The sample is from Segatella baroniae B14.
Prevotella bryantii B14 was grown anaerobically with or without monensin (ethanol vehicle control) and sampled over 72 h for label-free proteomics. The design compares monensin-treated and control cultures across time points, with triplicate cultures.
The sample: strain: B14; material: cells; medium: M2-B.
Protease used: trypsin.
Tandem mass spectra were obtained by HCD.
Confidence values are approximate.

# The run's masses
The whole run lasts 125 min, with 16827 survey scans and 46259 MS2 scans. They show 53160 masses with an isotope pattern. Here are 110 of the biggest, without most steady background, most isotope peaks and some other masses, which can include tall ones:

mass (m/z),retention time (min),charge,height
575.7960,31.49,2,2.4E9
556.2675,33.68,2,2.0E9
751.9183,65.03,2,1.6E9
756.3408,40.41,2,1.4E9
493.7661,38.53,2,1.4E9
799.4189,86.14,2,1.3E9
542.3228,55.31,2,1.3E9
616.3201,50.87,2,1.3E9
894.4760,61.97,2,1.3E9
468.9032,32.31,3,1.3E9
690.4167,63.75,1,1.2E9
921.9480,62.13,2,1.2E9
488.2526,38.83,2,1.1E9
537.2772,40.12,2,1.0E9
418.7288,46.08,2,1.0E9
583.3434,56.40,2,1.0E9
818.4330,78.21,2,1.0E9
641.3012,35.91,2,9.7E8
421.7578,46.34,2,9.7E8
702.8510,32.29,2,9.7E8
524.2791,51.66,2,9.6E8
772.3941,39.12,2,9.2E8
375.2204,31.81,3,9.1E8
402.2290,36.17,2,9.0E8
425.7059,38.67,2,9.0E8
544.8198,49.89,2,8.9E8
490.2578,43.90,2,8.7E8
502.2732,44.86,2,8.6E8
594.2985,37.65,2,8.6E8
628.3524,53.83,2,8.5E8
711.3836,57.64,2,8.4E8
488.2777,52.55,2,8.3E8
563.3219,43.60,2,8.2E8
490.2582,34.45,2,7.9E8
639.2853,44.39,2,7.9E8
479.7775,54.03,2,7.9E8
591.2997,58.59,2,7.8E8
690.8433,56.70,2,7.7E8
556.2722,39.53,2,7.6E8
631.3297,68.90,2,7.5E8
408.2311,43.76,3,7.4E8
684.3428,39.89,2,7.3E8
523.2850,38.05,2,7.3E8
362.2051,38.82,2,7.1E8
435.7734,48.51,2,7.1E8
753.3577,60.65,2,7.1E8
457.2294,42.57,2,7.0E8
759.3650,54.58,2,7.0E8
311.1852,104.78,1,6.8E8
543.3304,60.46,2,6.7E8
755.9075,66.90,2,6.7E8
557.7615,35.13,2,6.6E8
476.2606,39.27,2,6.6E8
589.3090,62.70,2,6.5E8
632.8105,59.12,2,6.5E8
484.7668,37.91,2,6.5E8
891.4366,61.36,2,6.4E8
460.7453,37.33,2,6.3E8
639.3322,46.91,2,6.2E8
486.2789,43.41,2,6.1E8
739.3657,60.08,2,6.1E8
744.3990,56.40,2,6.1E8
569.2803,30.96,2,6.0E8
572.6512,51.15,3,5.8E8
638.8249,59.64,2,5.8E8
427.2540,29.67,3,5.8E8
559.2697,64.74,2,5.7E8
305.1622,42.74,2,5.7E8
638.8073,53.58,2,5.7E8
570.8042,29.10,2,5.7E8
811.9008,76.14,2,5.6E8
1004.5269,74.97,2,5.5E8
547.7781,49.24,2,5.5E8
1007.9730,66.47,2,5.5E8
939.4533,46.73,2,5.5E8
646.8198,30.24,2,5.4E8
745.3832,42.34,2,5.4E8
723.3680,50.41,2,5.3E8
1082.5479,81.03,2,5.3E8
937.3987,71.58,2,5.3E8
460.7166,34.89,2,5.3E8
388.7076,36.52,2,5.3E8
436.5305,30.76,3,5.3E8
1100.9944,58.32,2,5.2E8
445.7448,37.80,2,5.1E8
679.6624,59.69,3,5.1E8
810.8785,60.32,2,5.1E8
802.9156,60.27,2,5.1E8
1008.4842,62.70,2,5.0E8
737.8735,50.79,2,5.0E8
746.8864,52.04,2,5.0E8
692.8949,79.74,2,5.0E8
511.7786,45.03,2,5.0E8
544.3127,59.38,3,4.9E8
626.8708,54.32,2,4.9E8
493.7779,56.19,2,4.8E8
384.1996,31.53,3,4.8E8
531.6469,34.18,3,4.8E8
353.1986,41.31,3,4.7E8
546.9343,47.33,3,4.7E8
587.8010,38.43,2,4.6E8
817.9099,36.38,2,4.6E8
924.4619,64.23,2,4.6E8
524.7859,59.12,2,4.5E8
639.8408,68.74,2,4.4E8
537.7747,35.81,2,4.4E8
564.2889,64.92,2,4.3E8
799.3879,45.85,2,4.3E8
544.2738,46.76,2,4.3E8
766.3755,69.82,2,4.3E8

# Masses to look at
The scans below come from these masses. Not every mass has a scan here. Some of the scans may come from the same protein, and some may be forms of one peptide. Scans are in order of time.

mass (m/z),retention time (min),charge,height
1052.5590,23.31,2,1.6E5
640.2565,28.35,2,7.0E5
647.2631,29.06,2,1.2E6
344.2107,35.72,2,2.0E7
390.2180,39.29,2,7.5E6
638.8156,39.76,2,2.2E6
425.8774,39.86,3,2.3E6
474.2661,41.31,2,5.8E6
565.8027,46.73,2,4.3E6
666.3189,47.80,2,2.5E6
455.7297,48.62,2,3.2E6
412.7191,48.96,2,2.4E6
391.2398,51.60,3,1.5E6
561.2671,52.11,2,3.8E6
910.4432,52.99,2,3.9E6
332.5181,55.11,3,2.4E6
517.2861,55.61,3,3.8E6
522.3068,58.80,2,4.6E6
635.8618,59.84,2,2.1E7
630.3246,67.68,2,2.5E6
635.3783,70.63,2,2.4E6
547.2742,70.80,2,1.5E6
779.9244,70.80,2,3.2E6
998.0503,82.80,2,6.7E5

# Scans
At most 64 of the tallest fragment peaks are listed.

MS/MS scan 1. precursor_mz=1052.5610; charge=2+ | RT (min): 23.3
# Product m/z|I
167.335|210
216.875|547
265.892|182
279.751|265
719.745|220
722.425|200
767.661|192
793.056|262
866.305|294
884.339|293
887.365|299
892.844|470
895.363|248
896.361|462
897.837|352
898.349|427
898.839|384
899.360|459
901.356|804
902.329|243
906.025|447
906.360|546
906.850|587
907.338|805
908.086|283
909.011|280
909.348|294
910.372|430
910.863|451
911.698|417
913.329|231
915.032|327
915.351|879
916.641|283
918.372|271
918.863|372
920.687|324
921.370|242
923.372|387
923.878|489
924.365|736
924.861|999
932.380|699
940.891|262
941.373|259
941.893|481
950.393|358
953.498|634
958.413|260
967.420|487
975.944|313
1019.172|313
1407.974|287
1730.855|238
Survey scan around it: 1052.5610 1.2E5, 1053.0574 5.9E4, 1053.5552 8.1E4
Assignment: no peptide assigned

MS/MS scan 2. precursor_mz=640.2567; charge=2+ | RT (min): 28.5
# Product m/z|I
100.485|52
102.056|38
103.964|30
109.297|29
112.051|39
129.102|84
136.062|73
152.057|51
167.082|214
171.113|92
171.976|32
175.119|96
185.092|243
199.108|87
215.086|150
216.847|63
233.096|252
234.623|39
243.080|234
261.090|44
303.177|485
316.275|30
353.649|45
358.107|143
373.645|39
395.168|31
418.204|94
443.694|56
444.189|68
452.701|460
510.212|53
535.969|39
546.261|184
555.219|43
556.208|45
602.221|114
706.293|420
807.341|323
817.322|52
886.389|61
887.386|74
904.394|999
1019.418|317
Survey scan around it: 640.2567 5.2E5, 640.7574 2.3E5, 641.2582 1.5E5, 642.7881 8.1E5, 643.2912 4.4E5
Assignment: EMDPTC[Carbamidomethyl]QDQR [almost certain, 99%]
From: Beta-galactosidase (PBR_1223, D8DV23, Segatella baroniae)
Fragment matches: 175.119 [y1], 303.177 [y2], 418.204 [y3], 546.261 [y4], 706.293 [y5], 353.649 [y5^2], 807.341 [y6], 904.394 [y7], 452.701 [y7^2], 1019.418 [y8], 510.212 [y8^2], 261.090 [b2], 395.168 [y6-18^2], 886.389 [y7-18], 443.694 [y7-18^2], 444.189 [y7-17^2], 243.080 [b2-18], 358.107 [b3-18], 556.208 [b5-18], 102.056 [a1], 233.096 [a2], 171.113 [internal-PT-28], 199.108 [internal-PT], 602.221 [internal-PTC[Carbamidomethyl]QD]

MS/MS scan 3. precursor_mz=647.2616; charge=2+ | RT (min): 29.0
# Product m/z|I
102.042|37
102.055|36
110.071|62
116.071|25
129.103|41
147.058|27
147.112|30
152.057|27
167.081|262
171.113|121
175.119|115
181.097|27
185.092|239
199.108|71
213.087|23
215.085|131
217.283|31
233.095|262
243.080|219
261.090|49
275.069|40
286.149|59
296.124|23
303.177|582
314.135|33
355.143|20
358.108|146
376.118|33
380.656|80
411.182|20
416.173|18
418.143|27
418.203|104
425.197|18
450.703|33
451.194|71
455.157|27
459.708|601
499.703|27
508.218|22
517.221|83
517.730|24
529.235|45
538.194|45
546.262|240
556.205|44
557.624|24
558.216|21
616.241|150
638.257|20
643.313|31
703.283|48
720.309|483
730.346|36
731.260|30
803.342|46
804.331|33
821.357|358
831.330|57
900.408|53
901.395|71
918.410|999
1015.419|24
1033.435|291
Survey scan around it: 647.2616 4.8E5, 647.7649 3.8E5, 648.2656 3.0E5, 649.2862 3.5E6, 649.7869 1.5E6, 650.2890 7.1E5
Relative to scan 2, the neutral mass is about 14.01 Da heavier. Shared peaks include scan 2's b2, y1, y2, y3 and y4. Shifted by that mass, divided by the ion's charge: scan 2's y5 to 720.309, y6 to 821.357, y7 to 918.410, y7^2 to 459.708, y8 to 1033.435.
Assignment: EMDPTC[Propionamide]QDQR [highly likely, 90%]
From: Beta-galactosidase (PBR_1223, D8DV23, Segatella baroniae)
Fragment matches: 175.119 [y1], 303.177 [y2], 418.203 [y3], 546.262 [y4], 720.309 [y5], 821.357 [y6], 411.182 [y6^2], 918.410 [y7], 459.708 [y7^2], 1033.435 [y8], 517.221 [y8^2], 261.090 [b2], 376.118 [b3], 286.149 [y2-17], 529.235 [y4-17], 703.283 [y5-17], 803.342 [y6-18], 804.331 [y6-17], 450.703 [y7-18^2], 451.194 [y7-17^2], 1015.419 [y8-18], 508.218 [y8-18^2], 243.080 [b2-18], 358.108 [b3-18], 455.157 [b4-18], 556.205 [b5-18], 102.055 [a1], 233.095 [a2], 638.257 [precursor-18^2], 171.113 [internal-PT-28], 181.097 [internal-PT-18], 185.092 [internal-DP-28], 199.108 [internal-PT], 213.087 [internal-DP], 296.124 [internal-DPT-18], 314.135 [internal-DPT], 616.241 [internal-PTC[Propionamide]QD]

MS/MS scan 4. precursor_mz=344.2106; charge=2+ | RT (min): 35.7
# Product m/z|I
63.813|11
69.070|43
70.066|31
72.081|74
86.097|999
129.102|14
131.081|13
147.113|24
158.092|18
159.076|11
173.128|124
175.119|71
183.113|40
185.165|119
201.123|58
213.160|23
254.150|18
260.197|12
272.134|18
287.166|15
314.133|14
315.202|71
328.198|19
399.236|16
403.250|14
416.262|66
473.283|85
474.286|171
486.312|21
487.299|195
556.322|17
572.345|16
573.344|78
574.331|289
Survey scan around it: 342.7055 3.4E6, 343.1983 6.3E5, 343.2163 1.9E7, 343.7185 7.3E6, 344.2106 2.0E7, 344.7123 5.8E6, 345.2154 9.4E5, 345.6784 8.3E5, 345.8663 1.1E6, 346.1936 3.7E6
Assignment: ISAAGLR [almost certain, 98%]
From: Large ribosomal subunit protein bL28 (rpmB, D8DXX0, Segatella baroniae)
Fragment matches: 175.119 [y1], 416.262 [y4], 487.299 [y5], 574.331 [y6], 201.123 [b2], 158.092 [y1-17], 328.198 [y3-17], 399.236 [y4-17], 556.322 [y6-18], 183.113 [b2-18], 254.150 [b3-18], 173.128 [a2], 131.081 [internal-SA-28], 159.076 [internal-SA], 86.097 [imm. L/I]

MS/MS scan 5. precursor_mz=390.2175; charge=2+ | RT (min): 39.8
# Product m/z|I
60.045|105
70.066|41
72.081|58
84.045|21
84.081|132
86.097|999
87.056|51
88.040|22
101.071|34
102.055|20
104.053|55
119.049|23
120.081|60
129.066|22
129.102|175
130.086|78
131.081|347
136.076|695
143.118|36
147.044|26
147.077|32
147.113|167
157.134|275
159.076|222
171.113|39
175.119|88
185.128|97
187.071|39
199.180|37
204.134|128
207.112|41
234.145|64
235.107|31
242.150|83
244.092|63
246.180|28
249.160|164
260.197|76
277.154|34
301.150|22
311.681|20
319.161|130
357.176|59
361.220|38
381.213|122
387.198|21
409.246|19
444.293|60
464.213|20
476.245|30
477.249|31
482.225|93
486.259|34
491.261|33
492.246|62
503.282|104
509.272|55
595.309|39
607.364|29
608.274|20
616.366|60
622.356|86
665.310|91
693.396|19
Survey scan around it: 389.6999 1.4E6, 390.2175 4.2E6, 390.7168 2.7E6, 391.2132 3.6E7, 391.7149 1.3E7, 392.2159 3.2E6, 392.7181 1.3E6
Assignment: VVVYDGK [more likely than not, 75%]
From: Elongation factor G (fus, D8DYN8, Segatella baroniae), if the peptide is right
Fragment matches: 147.113 [y1], 204.134 [y2], 319.161 [y3], 482.225 [y4], 129.102 [y1-18], 130.086 [y1-17], 301.150 [y3-18], 464.213 [y4-18], 381.213 [precursor-18^2], 72.081 [imm. V], 84.081 [imm. K-17], 88.040 [imm. D], 136.076 [imm. Y]

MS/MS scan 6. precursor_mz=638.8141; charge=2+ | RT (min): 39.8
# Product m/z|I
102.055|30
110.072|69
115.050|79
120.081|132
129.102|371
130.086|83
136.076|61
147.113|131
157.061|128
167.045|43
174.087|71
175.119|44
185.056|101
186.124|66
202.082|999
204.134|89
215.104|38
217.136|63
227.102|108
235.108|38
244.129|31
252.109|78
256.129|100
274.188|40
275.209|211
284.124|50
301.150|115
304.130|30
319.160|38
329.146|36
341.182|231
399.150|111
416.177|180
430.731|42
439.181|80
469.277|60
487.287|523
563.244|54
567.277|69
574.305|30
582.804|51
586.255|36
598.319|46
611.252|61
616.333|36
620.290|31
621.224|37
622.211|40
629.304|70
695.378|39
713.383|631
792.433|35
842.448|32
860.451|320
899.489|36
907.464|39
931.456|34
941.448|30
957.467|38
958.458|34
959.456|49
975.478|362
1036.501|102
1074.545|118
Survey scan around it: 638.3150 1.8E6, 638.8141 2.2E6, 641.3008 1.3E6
Assignment: SNVDFPEPDKK via the M+1 peak [almost certain, 99%]
From: Beta-galactosidase (PBR_1223, D8DV23, Segatella baroniae)
Fragment matches: 147.113 [y1], 275.209 [y2], 487.287 [y4], 616.333 [y5], 713.383 [y6], 860.451 [y7], 430.731 [y7^2], 975.478 [y8], 1074.545 [y9], 202.082 [b2], 301.150 [b3], 416.177 [b4], 563.244 [b5], 129.102 [y1-18], 130.086 [y1-17], 469.277 [y4-18], 598.319 [y5-18], 695.378 [y6-18], 842.448 [y7-18], 957.467 [y8-18], 958.458 [y8-17], 185.056 [b2-17], 284.124 [b3-17], 399.150 [b4-17], 174.087 [a2], 629.304 [precursor-18^2], 215.104 [internal-VD], 227.102 [internal-PE], 244.129 [internal-DK], 329.146 [internal-NVD], 341.182 [internal-PDK], 439.181 [internal-PEPD], 567.277 [internal-PEPDK], 102.055 [imm. E], 120.081 [imm. F], 959.456 [y8-17 isotope]

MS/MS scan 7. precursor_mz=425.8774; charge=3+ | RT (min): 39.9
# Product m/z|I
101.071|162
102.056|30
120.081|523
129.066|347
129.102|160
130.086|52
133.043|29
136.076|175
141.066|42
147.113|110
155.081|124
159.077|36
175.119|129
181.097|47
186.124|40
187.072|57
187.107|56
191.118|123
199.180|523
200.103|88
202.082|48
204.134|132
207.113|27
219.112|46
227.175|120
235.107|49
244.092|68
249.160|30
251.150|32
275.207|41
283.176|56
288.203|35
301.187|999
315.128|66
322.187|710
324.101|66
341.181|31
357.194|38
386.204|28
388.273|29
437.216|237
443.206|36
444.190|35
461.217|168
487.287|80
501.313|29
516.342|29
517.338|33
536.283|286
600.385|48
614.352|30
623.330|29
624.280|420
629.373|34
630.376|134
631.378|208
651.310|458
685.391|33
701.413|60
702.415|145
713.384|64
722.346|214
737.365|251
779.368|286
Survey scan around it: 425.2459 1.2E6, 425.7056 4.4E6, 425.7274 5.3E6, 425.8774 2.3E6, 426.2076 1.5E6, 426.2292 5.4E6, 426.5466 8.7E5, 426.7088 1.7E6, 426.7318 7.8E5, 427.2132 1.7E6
Assignment: SNVDFPEPDKK [more likely than not, 65%]
From: Beta-galactosidase (PBR_1223, D8DV23, Segatella baroniae), if the peptide is right
Fragment matches: 147.113 [y1], 275.207 [y2], 487.287 [y4], 713.384 [y6], 357.194 [y6^2], 202.082 [b2], 129.102 [y1-18], 130.086 [y1-17], 187.107 [y3-17^2], 102.056 [imm. E], 120.081 [imm. F]
Likely interfering peptide: AGADVDFR (2+), giving 129.066 [b2], 175.119 [y1], 200.103 [b3], 315.128 [b4], 322.187 [y2], 437.216 [y3], 536.283 [y4], 651.310 [y5], 722.346 [y6], 779.368 [y7]

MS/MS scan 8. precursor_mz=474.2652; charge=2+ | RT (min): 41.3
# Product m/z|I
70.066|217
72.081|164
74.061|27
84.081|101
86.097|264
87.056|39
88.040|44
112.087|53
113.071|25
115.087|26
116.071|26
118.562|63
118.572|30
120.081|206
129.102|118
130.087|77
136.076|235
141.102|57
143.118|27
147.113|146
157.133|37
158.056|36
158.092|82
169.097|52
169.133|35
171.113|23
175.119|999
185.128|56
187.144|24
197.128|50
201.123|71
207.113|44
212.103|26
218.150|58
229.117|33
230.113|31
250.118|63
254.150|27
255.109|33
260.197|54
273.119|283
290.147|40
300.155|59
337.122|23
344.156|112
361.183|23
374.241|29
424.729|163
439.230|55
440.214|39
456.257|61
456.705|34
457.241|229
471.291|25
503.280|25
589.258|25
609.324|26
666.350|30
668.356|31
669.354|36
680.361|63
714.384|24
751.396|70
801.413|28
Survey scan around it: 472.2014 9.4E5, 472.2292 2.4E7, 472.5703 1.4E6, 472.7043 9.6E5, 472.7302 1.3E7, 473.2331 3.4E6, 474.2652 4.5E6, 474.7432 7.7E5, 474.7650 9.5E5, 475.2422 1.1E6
Assignment: VPAAGYEIK [almost certain, 99%]
From: UDP-N-acetylglucosamine--N-acetylmuramyl-(pentapeptide) pyrophosphoryl-undecaprenol N-acetylglucosamine transferase (murG, D8DU99, Segatella baroniae)
Fragment matches: 147.113 [y1], 260.197 [y2], 609.324 [y5], 680.361 [y6], 751.396 [y7], 424.729 [y8^2], 197.128 [b2], 801.413 [b8], 129.102 [y1-18], 130.087 [y1-17], 169.133 [a2], 589.258 [internal-PAAGYE], 70.066 [imm. P], 72.081 [imm. V], 84.081 [imm. K-17], 86.097 [imm. L/I], 136.076 [imm. Y]

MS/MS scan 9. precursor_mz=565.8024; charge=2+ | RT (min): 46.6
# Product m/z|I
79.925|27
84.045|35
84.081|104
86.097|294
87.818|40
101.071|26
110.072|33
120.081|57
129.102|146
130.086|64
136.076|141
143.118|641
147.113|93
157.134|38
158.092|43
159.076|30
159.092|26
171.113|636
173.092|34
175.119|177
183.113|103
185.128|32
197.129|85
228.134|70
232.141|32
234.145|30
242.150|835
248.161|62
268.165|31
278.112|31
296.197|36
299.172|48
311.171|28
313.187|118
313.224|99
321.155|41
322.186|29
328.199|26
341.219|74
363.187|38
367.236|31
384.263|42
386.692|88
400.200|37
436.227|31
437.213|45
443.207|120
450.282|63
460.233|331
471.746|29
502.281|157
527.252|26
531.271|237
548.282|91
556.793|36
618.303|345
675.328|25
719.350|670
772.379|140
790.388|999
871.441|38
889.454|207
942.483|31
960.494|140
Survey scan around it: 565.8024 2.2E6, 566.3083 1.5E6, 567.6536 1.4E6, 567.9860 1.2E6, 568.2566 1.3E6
Assignment: GIAVATSAPMGR [almost certain, 99%]
From: Beta-galactosidase (PBR_1223, D8DV23, Segatella baroniae)
Fragment matches: 175.119 [y1], 232.141 [y2], 460.233 [y4], 531.271 [y5], 618.303 [y6], 719.350 [y7], 790.388 [y8], 889.454 [y9], 960.494 [y10], 171.113 [b2], 242.150 [b3], 341.219 [b4], 158.092 [y1-17], 443.207 [y4-17], 772.379 [y8-18], 386.692 [y8-18^2], 871.441 [y9-18], 436.227 [y9-18^2], 942.483 [y10-18], 471.746 [y10-18^2], 143.118 [a2], 313.224 [a4], 556.793 [precursor-18^2], 157.134 [internal-IA-28], 159.076 [internal-SA], 173.092 [internal-AT], 185.128 [internal-IA], 86.097 [imm. L/I]

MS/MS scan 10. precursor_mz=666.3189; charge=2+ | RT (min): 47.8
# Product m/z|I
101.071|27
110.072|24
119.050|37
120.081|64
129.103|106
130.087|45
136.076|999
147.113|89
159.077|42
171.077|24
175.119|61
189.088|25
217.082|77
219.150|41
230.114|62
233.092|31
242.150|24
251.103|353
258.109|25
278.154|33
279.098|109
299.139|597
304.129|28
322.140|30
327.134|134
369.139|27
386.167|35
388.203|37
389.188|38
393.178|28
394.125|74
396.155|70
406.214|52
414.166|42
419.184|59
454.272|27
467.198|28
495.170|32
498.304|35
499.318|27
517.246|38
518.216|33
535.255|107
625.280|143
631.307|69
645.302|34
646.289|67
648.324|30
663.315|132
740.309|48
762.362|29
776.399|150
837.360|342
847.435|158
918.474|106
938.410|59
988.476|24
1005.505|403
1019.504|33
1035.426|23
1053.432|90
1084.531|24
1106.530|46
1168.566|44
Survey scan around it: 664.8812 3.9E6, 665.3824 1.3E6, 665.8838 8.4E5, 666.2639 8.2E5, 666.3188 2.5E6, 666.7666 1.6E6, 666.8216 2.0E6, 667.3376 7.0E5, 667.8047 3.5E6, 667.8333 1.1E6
Assignment: YYSAAIQEQMK [almost certain, 99%]
From: UDP-N-acetylglucosamine--N-acetylmuramyl-(pentapeptide) pyrophosphoryl-undecaprenol N-acetylglucosamine transferase (murG, D8DU99, Segatella baroniae)
Fragment matches: 147.113 [y1], 278.154 [y2], 406.214 [y3], 535.255 [y4], 663.315 [y5], 776.399 [y6], 847.435 [y7], 918.474 [y8], 1005.505 [y9], 1168.566 [y10], 327.134 [b2], 414.166 [b3], 129.103 [y1-18], 130.087 [y1-17], 388.203 [y3-18], 389.188 [y3-17], 517.246 [y4-18], 645.302 [y5-18], 646.289 [y5-17], 988.476 [y9-17], 396.155 [b3-18], 467.198 [b4-18], 299.139 [a2], 386.167 [a3], 159.077 [internal-SA], 230.114 [internal-SAA], 233.092 [internal-YS-18], 242.150 [internal-IQ], 251.103 [internal-YS], 258.109 [internal-QE], 304.129 [internal-YSA-18], 322.140 [internal-YSA], 393.178 [internal-YSAA], 101.071 [imm. Q], 136.076 [imm. Y]

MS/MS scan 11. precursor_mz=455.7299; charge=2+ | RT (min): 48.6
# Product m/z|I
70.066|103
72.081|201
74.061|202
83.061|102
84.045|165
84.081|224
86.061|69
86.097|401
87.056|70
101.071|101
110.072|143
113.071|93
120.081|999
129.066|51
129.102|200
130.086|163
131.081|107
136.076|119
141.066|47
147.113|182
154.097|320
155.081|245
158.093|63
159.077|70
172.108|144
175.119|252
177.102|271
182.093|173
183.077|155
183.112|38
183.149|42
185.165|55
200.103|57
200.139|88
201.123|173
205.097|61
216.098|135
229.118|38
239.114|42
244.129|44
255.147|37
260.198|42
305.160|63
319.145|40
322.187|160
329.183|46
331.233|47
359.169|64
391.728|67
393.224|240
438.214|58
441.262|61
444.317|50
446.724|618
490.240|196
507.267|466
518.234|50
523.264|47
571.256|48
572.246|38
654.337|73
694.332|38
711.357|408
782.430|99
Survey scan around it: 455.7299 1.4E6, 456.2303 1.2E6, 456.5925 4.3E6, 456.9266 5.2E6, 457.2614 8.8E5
Assignment: QAGFNAFR [almost certain, 99%]
From: Beta-galactosidase (PBR_1223, D8DV23, Segatella baroniae)
Fragment matches: 175.119 [y1], 322.187 [y2], 393.224 [y3], 507.267 [y4], 654.337 [y5], 711.357 [y6], 200.103 [b2], 518.234 [b5], 158.093 [y1-17], 305.160 [y2-17], 490.240 [y4-17], 694.332 [y6-17], 182.093 [b2-18], 183.077 [b2-17], 239.114 [b3-18], 571.256 [b6-18], 572.246 [b6-17], 101.071 [a1], 172.108 [a2], 446.724 [precursor-18^2], 129.066 [internal-AG], 177.102 [internal-GF-28], 205.097 [internal-GF], 84.045 [imm. Q-17], 87.056 [imm. N], 120.081 [imm. F]

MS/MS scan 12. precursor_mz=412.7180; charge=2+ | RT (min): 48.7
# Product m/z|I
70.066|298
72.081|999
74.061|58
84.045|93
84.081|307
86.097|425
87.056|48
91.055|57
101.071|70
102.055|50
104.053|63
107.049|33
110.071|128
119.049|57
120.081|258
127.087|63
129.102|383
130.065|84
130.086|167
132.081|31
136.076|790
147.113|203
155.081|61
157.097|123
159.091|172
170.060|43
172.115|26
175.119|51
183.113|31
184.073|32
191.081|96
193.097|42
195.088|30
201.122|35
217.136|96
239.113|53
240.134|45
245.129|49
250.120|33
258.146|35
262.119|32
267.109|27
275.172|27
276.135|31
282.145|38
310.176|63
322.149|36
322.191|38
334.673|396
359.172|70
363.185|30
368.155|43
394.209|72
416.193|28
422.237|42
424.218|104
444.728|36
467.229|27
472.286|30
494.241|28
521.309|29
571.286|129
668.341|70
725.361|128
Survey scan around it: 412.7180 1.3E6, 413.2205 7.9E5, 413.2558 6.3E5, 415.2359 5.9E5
Assignment: VGPFNYK [almost certain, 99%]
From: Beta-galactosidase (PBR_1223, D8DV23, Segatella baroniae)
Fragment matches: 147.113 [y1], 310.176 [y2], 424.218 [y3], 571.286 [y4], 668.341 [y5], 334.673 [y5^2], 725.361 [y6], 363.185 [y6^2], 157.097 [b2], 130.086 [y1-17], 129.102 [a2], 127.087 [internal-GP-28], 155.081 [internal-GP], 217.136 [internal-PF-28], 245.129 [internal-PF], 262.119 [internal-FN], 359.172 [internal-PFN], 416.193 [internal-GPFN], 70.066 [imm. P], 72.081 [imm. V], 84.081 [imm. K-17], 87.056 [imm. N], 120.081 [imm. F], 136.076 [imm. Y]

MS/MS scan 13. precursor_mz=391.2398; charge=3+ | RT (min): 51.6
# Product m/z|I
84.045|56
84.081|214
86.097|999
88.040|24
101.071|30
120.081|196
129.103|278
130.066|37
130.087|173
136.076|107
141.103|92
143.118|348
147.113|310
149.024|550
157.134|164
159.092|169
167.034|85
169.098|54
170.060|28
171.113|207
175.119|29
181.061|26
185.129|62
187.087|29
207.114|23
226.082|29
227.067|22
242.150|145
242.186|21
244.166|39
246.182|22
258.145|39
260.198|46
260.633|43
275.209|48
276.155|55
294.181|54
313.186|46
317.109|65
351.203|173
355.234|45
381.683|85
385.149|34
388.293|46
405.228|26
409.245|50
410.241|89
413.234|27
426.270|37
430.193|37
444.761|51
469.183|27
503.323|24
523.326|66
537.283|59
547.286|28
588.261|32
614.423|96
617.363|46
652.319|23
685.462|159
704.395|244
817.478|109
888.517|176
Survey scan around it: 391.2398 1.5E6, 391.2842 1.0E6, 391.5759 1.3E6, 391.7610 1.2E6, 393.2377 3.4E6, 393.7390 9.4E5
Assignment: IGIALSNDLKK [almost certain, 99%]
From: Beta-galactosidase (PBR_1223, D8DV23, Segatella baroniae)
Fragment matches: 147.113 [y1], 275.209 [y2], 388.293 [y3], 503.323 [y4], 617.363 [y5], 704.395 [y6], 817.478 [y7], 409.245 [y7^2], 888.517 [y8], 444.761 [y8^2], 171.113 [b2], 355.234 [b4], 129.103 [y1-18], 130.087 [y1-17], 143.118 [a2], 157.134 [internal-IA-28], 185.129 [internal-IA], 242.150 [internal-GIA], 242.186 [internal-LK], 317.109 [internal-SND], 430.193 [internal-LSND], 84.081 [imm. K-17], 86.097 [imm. L/I], 88.040 [imm. D]

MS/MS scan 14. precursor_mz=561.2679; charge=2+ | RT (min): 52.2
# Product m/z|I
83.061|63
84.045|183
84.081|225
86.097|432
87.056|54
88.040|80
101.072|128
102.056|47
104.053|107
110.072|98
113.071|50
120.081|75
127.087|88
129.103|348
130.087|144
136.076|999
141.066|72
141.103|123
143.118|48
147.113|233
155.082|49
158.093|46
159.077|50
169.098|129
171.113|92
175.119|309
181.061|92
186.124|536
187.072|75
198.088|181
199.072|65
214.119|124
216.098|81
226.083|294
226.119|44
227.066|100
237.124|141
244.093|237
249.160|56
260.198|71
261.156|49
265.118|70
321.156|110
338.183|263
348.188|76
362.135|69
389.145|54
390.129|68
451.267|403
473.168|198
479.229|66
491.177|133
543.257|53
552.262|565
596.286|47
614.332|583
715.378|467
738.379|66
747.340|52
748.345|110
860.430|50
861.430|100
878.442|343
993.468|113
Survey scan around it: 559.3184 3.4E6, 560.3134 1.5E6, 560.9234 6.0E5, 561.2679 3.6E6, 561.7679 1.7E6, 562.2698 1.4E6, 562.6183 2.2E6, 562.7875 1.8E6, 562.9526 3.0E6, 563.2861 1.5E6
Assignment: QDYTYLYR [almost certain, 99%]
From: Beta-galactosidase (PBR_1223, D8DV23, Segatella baroniae)
Fragment matches: 175.119 [y1], 338.183 [y2], 451.267 [y3], 614.332 [y4], 715.378 [y5], 878.442 [y6], 993.468 [y7], 244.093 [b2], 158.093 [y1-17], 321.156 [y2-17], 860.430 [y6-18], 226.083 [b2-18], 227.066 [b2-17], 389.145 [b3-18], 390.129 [b3-17], 491.177 [b4-17], 101.072 [a1], 216.098 [a2], 552.262 [precursor-18^2], 237.124 [internal-YT-28], 265.118 [internal-YT], 84.045 [imm. Q-17], 86.097 [imm. L/I], 88.040 [imm. D], 136.076 [imm. Y]

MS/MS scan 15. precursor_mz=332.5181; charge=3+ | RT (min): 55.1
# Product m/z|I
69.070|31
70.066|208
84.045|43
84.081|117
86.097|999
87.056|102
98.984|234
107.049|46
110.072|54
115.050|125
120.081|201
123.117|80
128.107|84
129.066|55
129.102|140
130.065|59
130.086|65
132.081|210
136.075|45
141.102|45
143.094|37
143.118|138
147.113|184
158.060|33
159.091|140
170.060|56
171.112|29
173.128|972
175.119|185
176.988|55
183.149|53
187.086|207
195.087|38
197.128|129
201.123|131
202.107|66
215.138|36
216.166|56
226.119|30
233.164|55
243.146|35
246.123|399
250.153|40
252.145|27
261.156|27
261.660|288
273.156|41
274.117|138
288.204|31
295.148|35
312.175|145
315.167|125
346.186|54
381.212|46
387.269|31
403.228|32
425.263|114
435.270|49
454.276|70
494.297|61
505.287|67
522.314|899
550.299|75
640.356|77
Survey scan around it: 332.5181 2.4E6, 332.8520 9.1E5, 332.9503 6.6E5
Assignment: SISWPLHR [more likely than not, 80%]
From: Beta-galactosidase (PBR_1223, D8DV23, Segatella baroniae), if the peptide is right
Fragment matches: 175.119 [y1], 312.175 [y2], 425.263 [y3], 522.314 [y4], 261.660 [y4^2], 201.123 [b2], 295.148 [y2-17], 505.287 [y4-17], 346.186 [y5-17^2], 173.128 [a2], 246.123 [internal-SW-28], 274.117 [internal-SW], 70.066 [imm. P], 86.097 [imm. L/I], 110.072 [imm. H], 159.091 [imm. W]

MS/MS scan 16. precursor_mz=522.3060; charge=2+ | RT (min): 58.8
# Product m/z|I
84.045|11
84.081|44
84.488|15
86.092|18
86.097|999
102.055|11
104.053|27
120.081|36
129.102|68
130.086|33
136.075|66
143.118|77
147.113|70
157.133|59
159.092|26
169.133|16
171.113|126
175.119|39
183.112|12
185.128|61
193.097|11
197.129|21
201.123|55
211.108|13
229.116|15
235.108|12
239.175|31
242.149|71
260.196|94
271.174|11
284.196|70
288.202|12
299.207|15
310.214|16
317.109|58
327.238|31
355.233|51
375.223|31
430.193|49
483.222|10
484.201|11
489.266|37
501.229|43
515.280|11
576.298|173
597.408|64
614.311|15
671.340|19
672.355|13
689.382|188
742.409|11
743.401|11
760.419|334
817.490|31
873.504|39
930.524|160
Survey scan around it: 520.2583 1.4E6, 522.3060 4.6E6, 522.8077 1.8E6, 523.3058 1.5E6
Relative to scan 13, the neutral mass is about 128.10 Da lighter. The peaks in common include scan 13's b2, b4 and y1. Moved by the same mass: that scan's y3 to 260.196 (y2 here), y4 to 375.223 (y3 here), y5 to 489.266 (y4 here), y6 to 576.298 (y5 here), y7 to 689.382 (y6 here).
Assignment: IGIALSNDLK [almost certain, 99%]
From: Beta-galactosidase (PBR_1223, D8DV23, Segatella baroniae)
Fragment matches: 147.113 [y1], 260.196 [y2], 375.223 [y3], 489.266 [y4], 576.298 [y5], 689.382 [y6], 760.419 [y7], 873.504 [y8], 930.524 [y9], 171.113 [b2], 284.196 [b3], 355.233 [b4], 129.102 [y1-18], 130.086 [y1-17], 672.355 [y6-17], 742.409 [y7-18], 143.118 [a2], 327.238 [a4], 157.133 [internal-IA-28], 183.112 [internal-LS-18], 185.128 [internal-IA], 201.123 [internal-LS], 229.116 [internal-DL], 242.149 [internal-GIA], 317.109 [internal-SND], 430.193 [internal-LSND], 84.081 [imm. K-17], 86.097 [imm. L/I]

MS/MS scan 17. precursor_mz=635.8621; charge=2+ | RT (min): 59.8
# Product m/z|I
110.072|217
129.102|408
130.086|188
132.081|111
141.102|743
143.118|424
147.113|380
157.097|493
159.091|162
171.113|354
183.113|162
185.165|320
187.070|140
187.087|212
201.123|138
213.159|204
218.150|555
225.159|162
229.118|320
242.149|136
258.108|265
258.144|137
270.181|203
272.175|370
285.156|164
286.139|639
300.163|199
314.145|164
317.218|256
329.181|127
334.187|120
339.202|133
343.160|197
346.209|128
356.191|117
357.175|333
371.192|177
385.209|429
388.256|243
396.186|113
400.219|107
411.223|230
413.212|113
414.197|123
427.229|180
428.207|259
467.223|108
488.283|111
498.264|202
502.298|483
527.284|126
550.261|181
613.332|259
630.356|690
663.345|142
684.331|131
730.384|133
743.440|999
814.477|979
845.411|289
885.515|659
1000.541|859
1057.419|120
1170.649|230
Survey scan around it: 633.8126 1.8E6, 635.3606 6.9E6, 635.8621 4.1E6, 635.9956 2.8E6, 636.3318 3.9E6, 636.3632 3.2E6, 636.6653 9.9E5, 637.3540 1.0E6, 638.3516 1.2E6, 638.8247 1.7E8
Assignment: VGLDAALQNAVAK via the M+1 peak [almost certain, 99%]
From: Large ribosomal subunit protein bL28 (rpmB, D8DXX0, Segatella baroniae)
Fragment matches: 147.113 [y1], 218.150 [y2], 317.218 [y3], 388.256 [y4], 502.298 [y5], 630.356 [y6], 743.440 [y7], 814.477 [y8], 885.515 [y9], 1000.541 [y10], 1170.649 [y12], 157.097 [b2], 270.181 [b3], 385.209 [b4], 527.284 [b6], 130.086 [y1-17], 201.123 [y2-17], 613.332 [y6-17], 129.102 [a2], 143.118 [internal-GL-28], 171.113 [internal-GL], 187.070 [internal-DA], 229.118 [internal-LD], 242.149 [internal-LQ], 258.108 [internal-DAA], 285.156 [internal-NAV], 286.139 [internal-GLD], 314.145 [internal-QNA], 356.191 [internal-LQN], 357.175 [internal-GLDA], 371.192 [internal-LDAA], 413.212 [internal-QNAV], 427.229 [internal-ALQN]

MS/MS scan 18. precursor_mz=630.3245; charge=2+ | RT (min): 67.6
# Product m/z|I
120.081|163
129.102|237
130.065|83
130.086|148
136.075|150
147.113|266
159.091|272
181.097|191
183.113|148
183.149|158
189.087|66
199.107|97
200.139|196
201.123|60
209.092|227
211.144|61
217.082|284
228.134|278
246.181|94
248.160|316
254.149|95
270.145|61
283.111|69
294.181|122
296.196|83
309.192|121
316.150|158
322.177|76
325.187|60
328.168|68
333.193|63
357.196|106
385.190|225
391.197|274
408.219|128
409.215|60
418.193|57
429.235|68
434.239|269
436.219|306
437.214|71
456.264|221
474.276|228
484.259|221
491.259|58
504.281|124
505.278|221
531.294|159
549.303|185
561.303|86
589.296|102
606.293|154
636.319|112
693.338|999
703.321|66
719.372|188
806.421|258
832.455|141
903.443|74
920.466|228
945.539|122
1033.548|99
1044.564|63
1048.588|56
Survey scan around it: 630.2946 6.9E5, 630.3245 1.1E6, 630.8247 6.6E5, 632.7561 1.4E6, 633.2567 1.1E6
Assignment: EPLNIGMAWTK [almost certain, 99%]
From: Beta-galactosidase (PBR_1223, D8DV23, Segatella baroniae)
Fragment matches: 147.113 [y1], 248.160 [y2], 434.239 [y3], 505.278 [y4], 636.319 [y5], 693.338 [y6], 806.421 [y7], 920.466 [y8], 1033.548 [y9], 129.102 [y1-18], 130.086 [y1-17], 903.443 [y8-17], 209.092 [b2-18], 322.177 [b3-18], 436.219 [b4-18], 549.303 [b5-18], 199.107 [a2], 183.149 [internal-PL-28], 200.139 [internal-LN-28], 211.144 [internal-PL], 228.134 [internal-LN], 325.187 [internal-PLN], 159.091 [imm. W]

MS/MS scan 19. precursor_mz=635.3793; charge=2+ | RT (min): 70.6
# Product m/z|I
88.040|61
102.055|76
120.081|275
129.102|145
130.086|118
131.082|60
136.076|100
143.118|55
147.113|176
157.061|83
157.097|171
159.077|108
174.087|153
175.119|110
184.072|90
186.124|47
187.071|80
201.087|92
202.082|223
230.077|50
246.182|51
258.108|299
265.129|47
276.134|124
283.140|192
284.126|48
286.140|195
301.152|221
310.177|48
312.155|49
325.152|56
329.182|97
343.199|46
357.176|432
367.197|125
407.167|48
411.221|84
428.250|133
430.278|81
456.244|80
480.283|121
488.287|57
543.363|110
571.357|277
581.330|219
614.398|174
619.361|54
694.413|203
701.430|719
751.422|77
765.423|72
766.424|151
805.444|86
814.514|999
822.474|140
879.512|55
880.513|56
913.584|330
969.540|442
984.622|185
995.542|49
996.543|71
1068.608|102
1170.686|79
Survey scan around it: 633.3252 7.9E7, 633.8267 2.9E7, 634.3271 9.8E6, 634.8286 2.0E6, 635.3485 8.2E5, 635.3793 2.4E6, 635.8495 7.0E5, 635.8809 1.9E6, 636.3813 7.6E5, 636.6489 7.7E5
Assignment: VGEAVISALAIAR [almost certain, 99%]
From: Beta-galactosidase (PBR_1223, D8DV23, Segatella baroniae)
Fragment matches: 175.119 [y1], 430.278 [y4], 543.363 [y5], 614.398 [y6], 701.430 [y7], 814.514 [y8], 913.584 [y9], 984.622 [y10], 1170.686 [y12], 157.097 [b2], 286.140 [b3], 357.176 [b4], 456.244 [b5], 822.474 [b9-18], 129.102 [a2], 329.182 [a4], 428.250 [a5], 131.082 [internal-SA-28], 159.077 [internal-SA], 187.071 [internal-GE], 201.087 [internal-EA], 258.108 [internal-GEA], 343.199 [internal-SALA], 102.055 [imm. E]

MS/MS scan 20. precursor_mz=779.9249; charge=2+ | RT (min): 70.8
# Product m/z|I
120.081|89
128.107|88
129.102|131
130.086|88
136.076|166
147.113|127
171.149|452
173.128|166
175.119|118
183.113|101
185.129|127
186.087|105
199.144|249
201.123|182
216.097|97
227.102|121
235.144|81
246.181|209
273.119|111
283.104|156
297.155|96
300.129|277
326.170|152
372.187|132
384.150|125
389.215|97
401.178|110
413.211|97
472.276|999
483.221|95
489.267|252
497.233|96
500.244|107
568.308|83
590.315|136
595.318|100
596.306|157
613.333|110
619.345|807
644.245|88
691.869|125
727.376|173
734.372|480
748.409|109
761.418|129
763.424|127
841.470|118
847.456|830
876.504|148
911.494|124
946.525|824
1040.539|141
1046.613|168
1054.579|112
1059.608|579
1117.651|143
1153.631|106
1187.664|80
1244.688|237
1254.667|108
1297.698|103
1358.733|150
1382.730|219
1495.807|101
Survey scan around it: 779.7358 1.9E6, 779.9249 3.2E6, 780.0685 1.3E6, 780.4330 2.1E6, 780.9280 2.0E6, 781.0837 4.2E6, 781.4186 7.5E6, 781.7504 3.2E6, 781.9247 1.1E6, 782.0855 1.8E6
Assignment: VTNGQLVIDFPEVK [almost certain, 99%]
From: Beta-galactosidase (PBR_1223, D8DV23, Segatella baroniae)
Fragment matches: 147.113 [y1], 246.181 [y2], 472.276 [y4], 619.345 [y5], 734.372 [y6], 847.456 [y7], 946.525 [y8], 1059.608 [y9], 1187.664 [y10], 1244.688 [y11], 1358.733 [y12], 201.123 [b2], 372.187 [b4], 500.244 [b5], 613.333 [b6], 129.102 [y1-18], 130.086 [y1-17], 183.113 [b2-18], 297.155 [b3-18], 483.221 [b5-17], 595.318 [b6-18], 596.306 [b6-17], 173.128 [a2], 186.087 [internal-GQ], 216.097 [internal-TN], 227.102 [internal-PE], 273.119 [internal-TNG], 300.129 [internal-NGQ], 326.170 [internal-PEV], 401.178 [internal-TNGQ], 413.211 [internal-NGQL], 120.081 [imm. F]
Likely interfering peptide: VVADNEDVIGATIEAIHTPSGTK (3+), giving 199.144 [b2], 489.267 [y5], 590.315 [y6], 727.376 [y7], 911.494 [y9], 1040.539 [y10], 1254.667 [y12], 1382.730 [y14], 1495.807 [y15]

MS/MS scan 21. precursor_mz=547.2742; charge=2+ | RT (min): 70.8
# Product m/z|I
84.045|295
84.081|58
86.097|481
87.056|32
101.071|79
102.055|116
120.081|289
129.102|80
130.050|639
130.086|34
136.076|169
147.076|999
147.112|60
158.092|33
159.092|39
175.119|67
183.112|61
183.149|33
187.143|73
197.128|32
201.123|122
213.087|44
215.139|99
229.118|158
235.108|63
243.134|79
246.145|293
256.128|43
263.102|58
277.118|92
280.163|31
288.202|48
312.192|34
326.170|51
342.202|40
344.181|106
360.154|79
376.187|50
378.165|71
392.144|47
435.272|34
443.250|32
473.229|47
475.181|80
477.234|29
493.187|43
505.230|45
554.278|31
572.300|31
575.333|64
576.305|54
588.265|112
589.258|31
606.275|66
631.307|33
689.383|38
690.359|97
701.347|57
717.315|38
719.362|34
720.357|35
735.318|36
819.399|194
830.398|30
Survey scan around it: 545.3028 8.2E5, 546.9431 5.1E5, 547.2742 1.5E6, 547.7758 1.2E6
Assignment: LDFETLEVQ [almost certain, 99%]
From: Beta-galactosidase (PBR_1223, D8DV23, Segatella baroniae)
Fragment matches: 147.076 [y1], 246.145 [y2], 229.118 [b2], 376.187 [b3], 505.230 [b4], 606.275 [b5], 719.362 [b6], 130.050 [y1-17], 588.265 [b5-18], 701.347 [b6-18], 830.398 [b7-18], 201.123 [a2], 477.234 [a4], 187.143 [internal-TL-28], 197.128 [internal-TL-18], 215.139 [internal-TL], 235.108 [internal-DF-28], 243.134 [internal-LE], 263.102 [internal-DF], 277.118 [internal-FE], 326.170 [internal-ETL-18], 342.202 [internal-LEV], 344.181 [internal-ETL], 360.154 [internal-FET-18], 378.165 [internal-FET], 392.144 [internal-DFE], 443.250 [internal-TLEV], 84.045 [imm. E-18], 86.097 [imm. L/I], 101.071 [imm. Q], 102.055 [imm. E], 120.081 [imm. F]

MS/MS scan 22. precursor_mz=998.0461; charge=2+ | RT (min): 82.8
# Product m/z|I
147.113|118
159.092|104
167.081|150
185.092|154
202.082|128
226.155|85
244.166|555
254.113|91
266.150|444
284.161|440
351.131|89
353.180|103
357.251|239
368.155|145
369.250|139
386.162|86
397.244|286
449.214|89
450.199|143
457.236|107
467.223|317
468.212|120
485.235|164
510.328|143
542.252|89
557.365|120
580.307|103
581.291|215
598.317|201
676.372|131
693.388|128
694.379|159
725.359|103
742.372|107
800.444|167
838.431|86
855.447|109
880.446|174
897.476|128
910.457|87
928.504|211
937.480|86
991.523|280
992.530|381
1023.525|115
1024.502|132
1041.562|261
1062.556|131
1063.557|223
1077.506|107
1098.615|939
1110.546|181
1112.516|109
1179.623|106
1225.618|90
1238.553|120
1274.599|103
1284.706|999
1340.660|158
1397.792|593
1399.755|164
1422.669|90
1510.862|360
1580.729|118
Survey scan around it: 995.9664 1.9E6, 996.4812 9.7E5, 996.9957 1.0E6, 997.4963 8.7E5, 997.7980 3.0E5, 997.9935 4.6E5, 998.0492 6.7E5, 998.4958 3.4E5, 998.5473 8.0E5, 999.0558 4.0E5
Assignment: NSPSVILWGLQNESILPK [almost certain, 99%]
From: Beta-galactosidase (PBR_1223, D8DV23, Segatella baroniae)
Fragment matches: 147.113 [y1], 244.166 [y2], 357.251 [y3], 557.365 [y5], 800.444 [y7], 928.504 [y8], 1098.615 [y10], 1284.706 [y11], 1397.792 [y12], 1510.862 [y13], 202.082 [b2], 386.162 [b4], 485.235 [b5], 598.317 [b6], 897.476 [b8], 226.155 [y2-18], 368.155 [b4-18], 467.223 [b5-18], 468.212 [b5-17], 580.307 [b6-18], 581.291 [b6-17], 693.388 [b7-18], 694.379 [b7-17], 880.446 [b8-17], 937.480 [b9-17], 167.081 [internal-SP-18], 185.092 [internal-SP], 266.150 [internal-PSV-18], 284.161 [internal-PSV], 397.244 [internal-PSVI], 510.328 [internal-PSVIL], 159.092 [imm. W]

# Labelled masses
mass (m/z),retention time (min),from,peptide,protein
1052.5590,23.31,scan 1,unlabelled,-
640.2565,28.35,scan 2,EMDPTC[Carbamidomethyl]QDQR,Beta-galactosidase (D8DV23)
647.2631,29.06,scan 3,EMDPTC[Propionamide]QDQR,Beta-galactosidase (D8DV23)
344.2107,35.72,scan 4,ISAAGLR,rpmB
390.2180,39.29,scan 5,VVVYDGK (uncertain),"fus, if the peptide is right"
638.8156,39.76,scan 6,SNVDFPEPDKK via the M+1 peak,Beta-galactosidase (D8DV23)
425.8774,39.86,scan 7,SNVDFPEPDKK (uncertain),"Beta-galactosidase (D8DV23), if the peptide is right"
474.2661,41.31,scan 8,VPAAGYEIK,murG
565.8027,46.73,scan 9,GIAVATSAPMGR,Beta-galactosidase (D8DV23)
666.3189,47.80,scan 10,YYSAAIQEQMK,murG
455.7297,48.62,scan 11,QAGFNAFR,Beta-galactosidase (D8DV23)
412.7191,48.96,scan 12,VGPFNYK,Beta-galactosidase (D8DV23)
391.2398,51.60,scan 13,IGIALSNDLKK,Beta-galactosidase (D8DV23)
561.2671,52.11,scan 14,QDYTYLYR,Beta-galactosidase (D8DV23)
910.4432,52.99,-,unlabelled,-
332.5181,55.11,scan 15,SISWPLHR (uncertain),"Beta-galactosidase (D8DV23), if the peptide is right"
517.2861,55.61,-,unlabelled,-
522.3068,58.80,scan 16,IGIALSNDLK,Beta-galactosidase (D8DV23)
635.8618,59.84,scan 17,VGLDAALQNAVAK via the M+1 peak,rpmB
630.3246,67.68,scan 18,EPLNIGMAWTK,Beta-galactosidase (D8DV23)
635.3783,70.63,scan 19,VGEAVISALAIAR,Beta-galactosidase (D8DV23)
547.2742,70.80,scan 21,LDFETLEVQ,Beta-galactosidase (D8DV23)
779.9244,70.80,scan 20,VTNGQLVIDFPEVK,Beta-galactosidase (D8DV23)
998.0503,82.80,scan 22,NSPSVILWGLQNESILPK,Beta-galactosidase (D8DV23)

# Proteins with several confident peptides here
- Scans 2, 3, 6, 9, 11, 12, 13, 14, 16, 18, 19, 20, 21 and 22: 13 peptides of Beta-galactosidase (PBR_1223, D8DV23, Segatella baroniae). These scans cover residues 158-168, 237-247, 360-382, 711-718, 771-788, 800-809, 920-926, 970-977, 1114-1140 and 1273-1281 of its 1281 residues. Scans 7 and 15 may belong here too.
- Scans 4 and 17: 2 peptides of Large ribosomal subunit protein bL28 (rpmB, D8DXX0, Segatella baroniae). These scans cover residues 51-57 and 62-74 of its 87 residues.
- Scans 8 and 10: 2 peptides of UDP-N-acetylglucosamine--N-acetylmuramyl-(pentapeptide) pyrophosphoryl-undecaprenol N-acetylglucosamine transferase (murG, D8DU99, Segatella baroniae). These scans cover residues 51-59 and 232-242 of its 368 residues.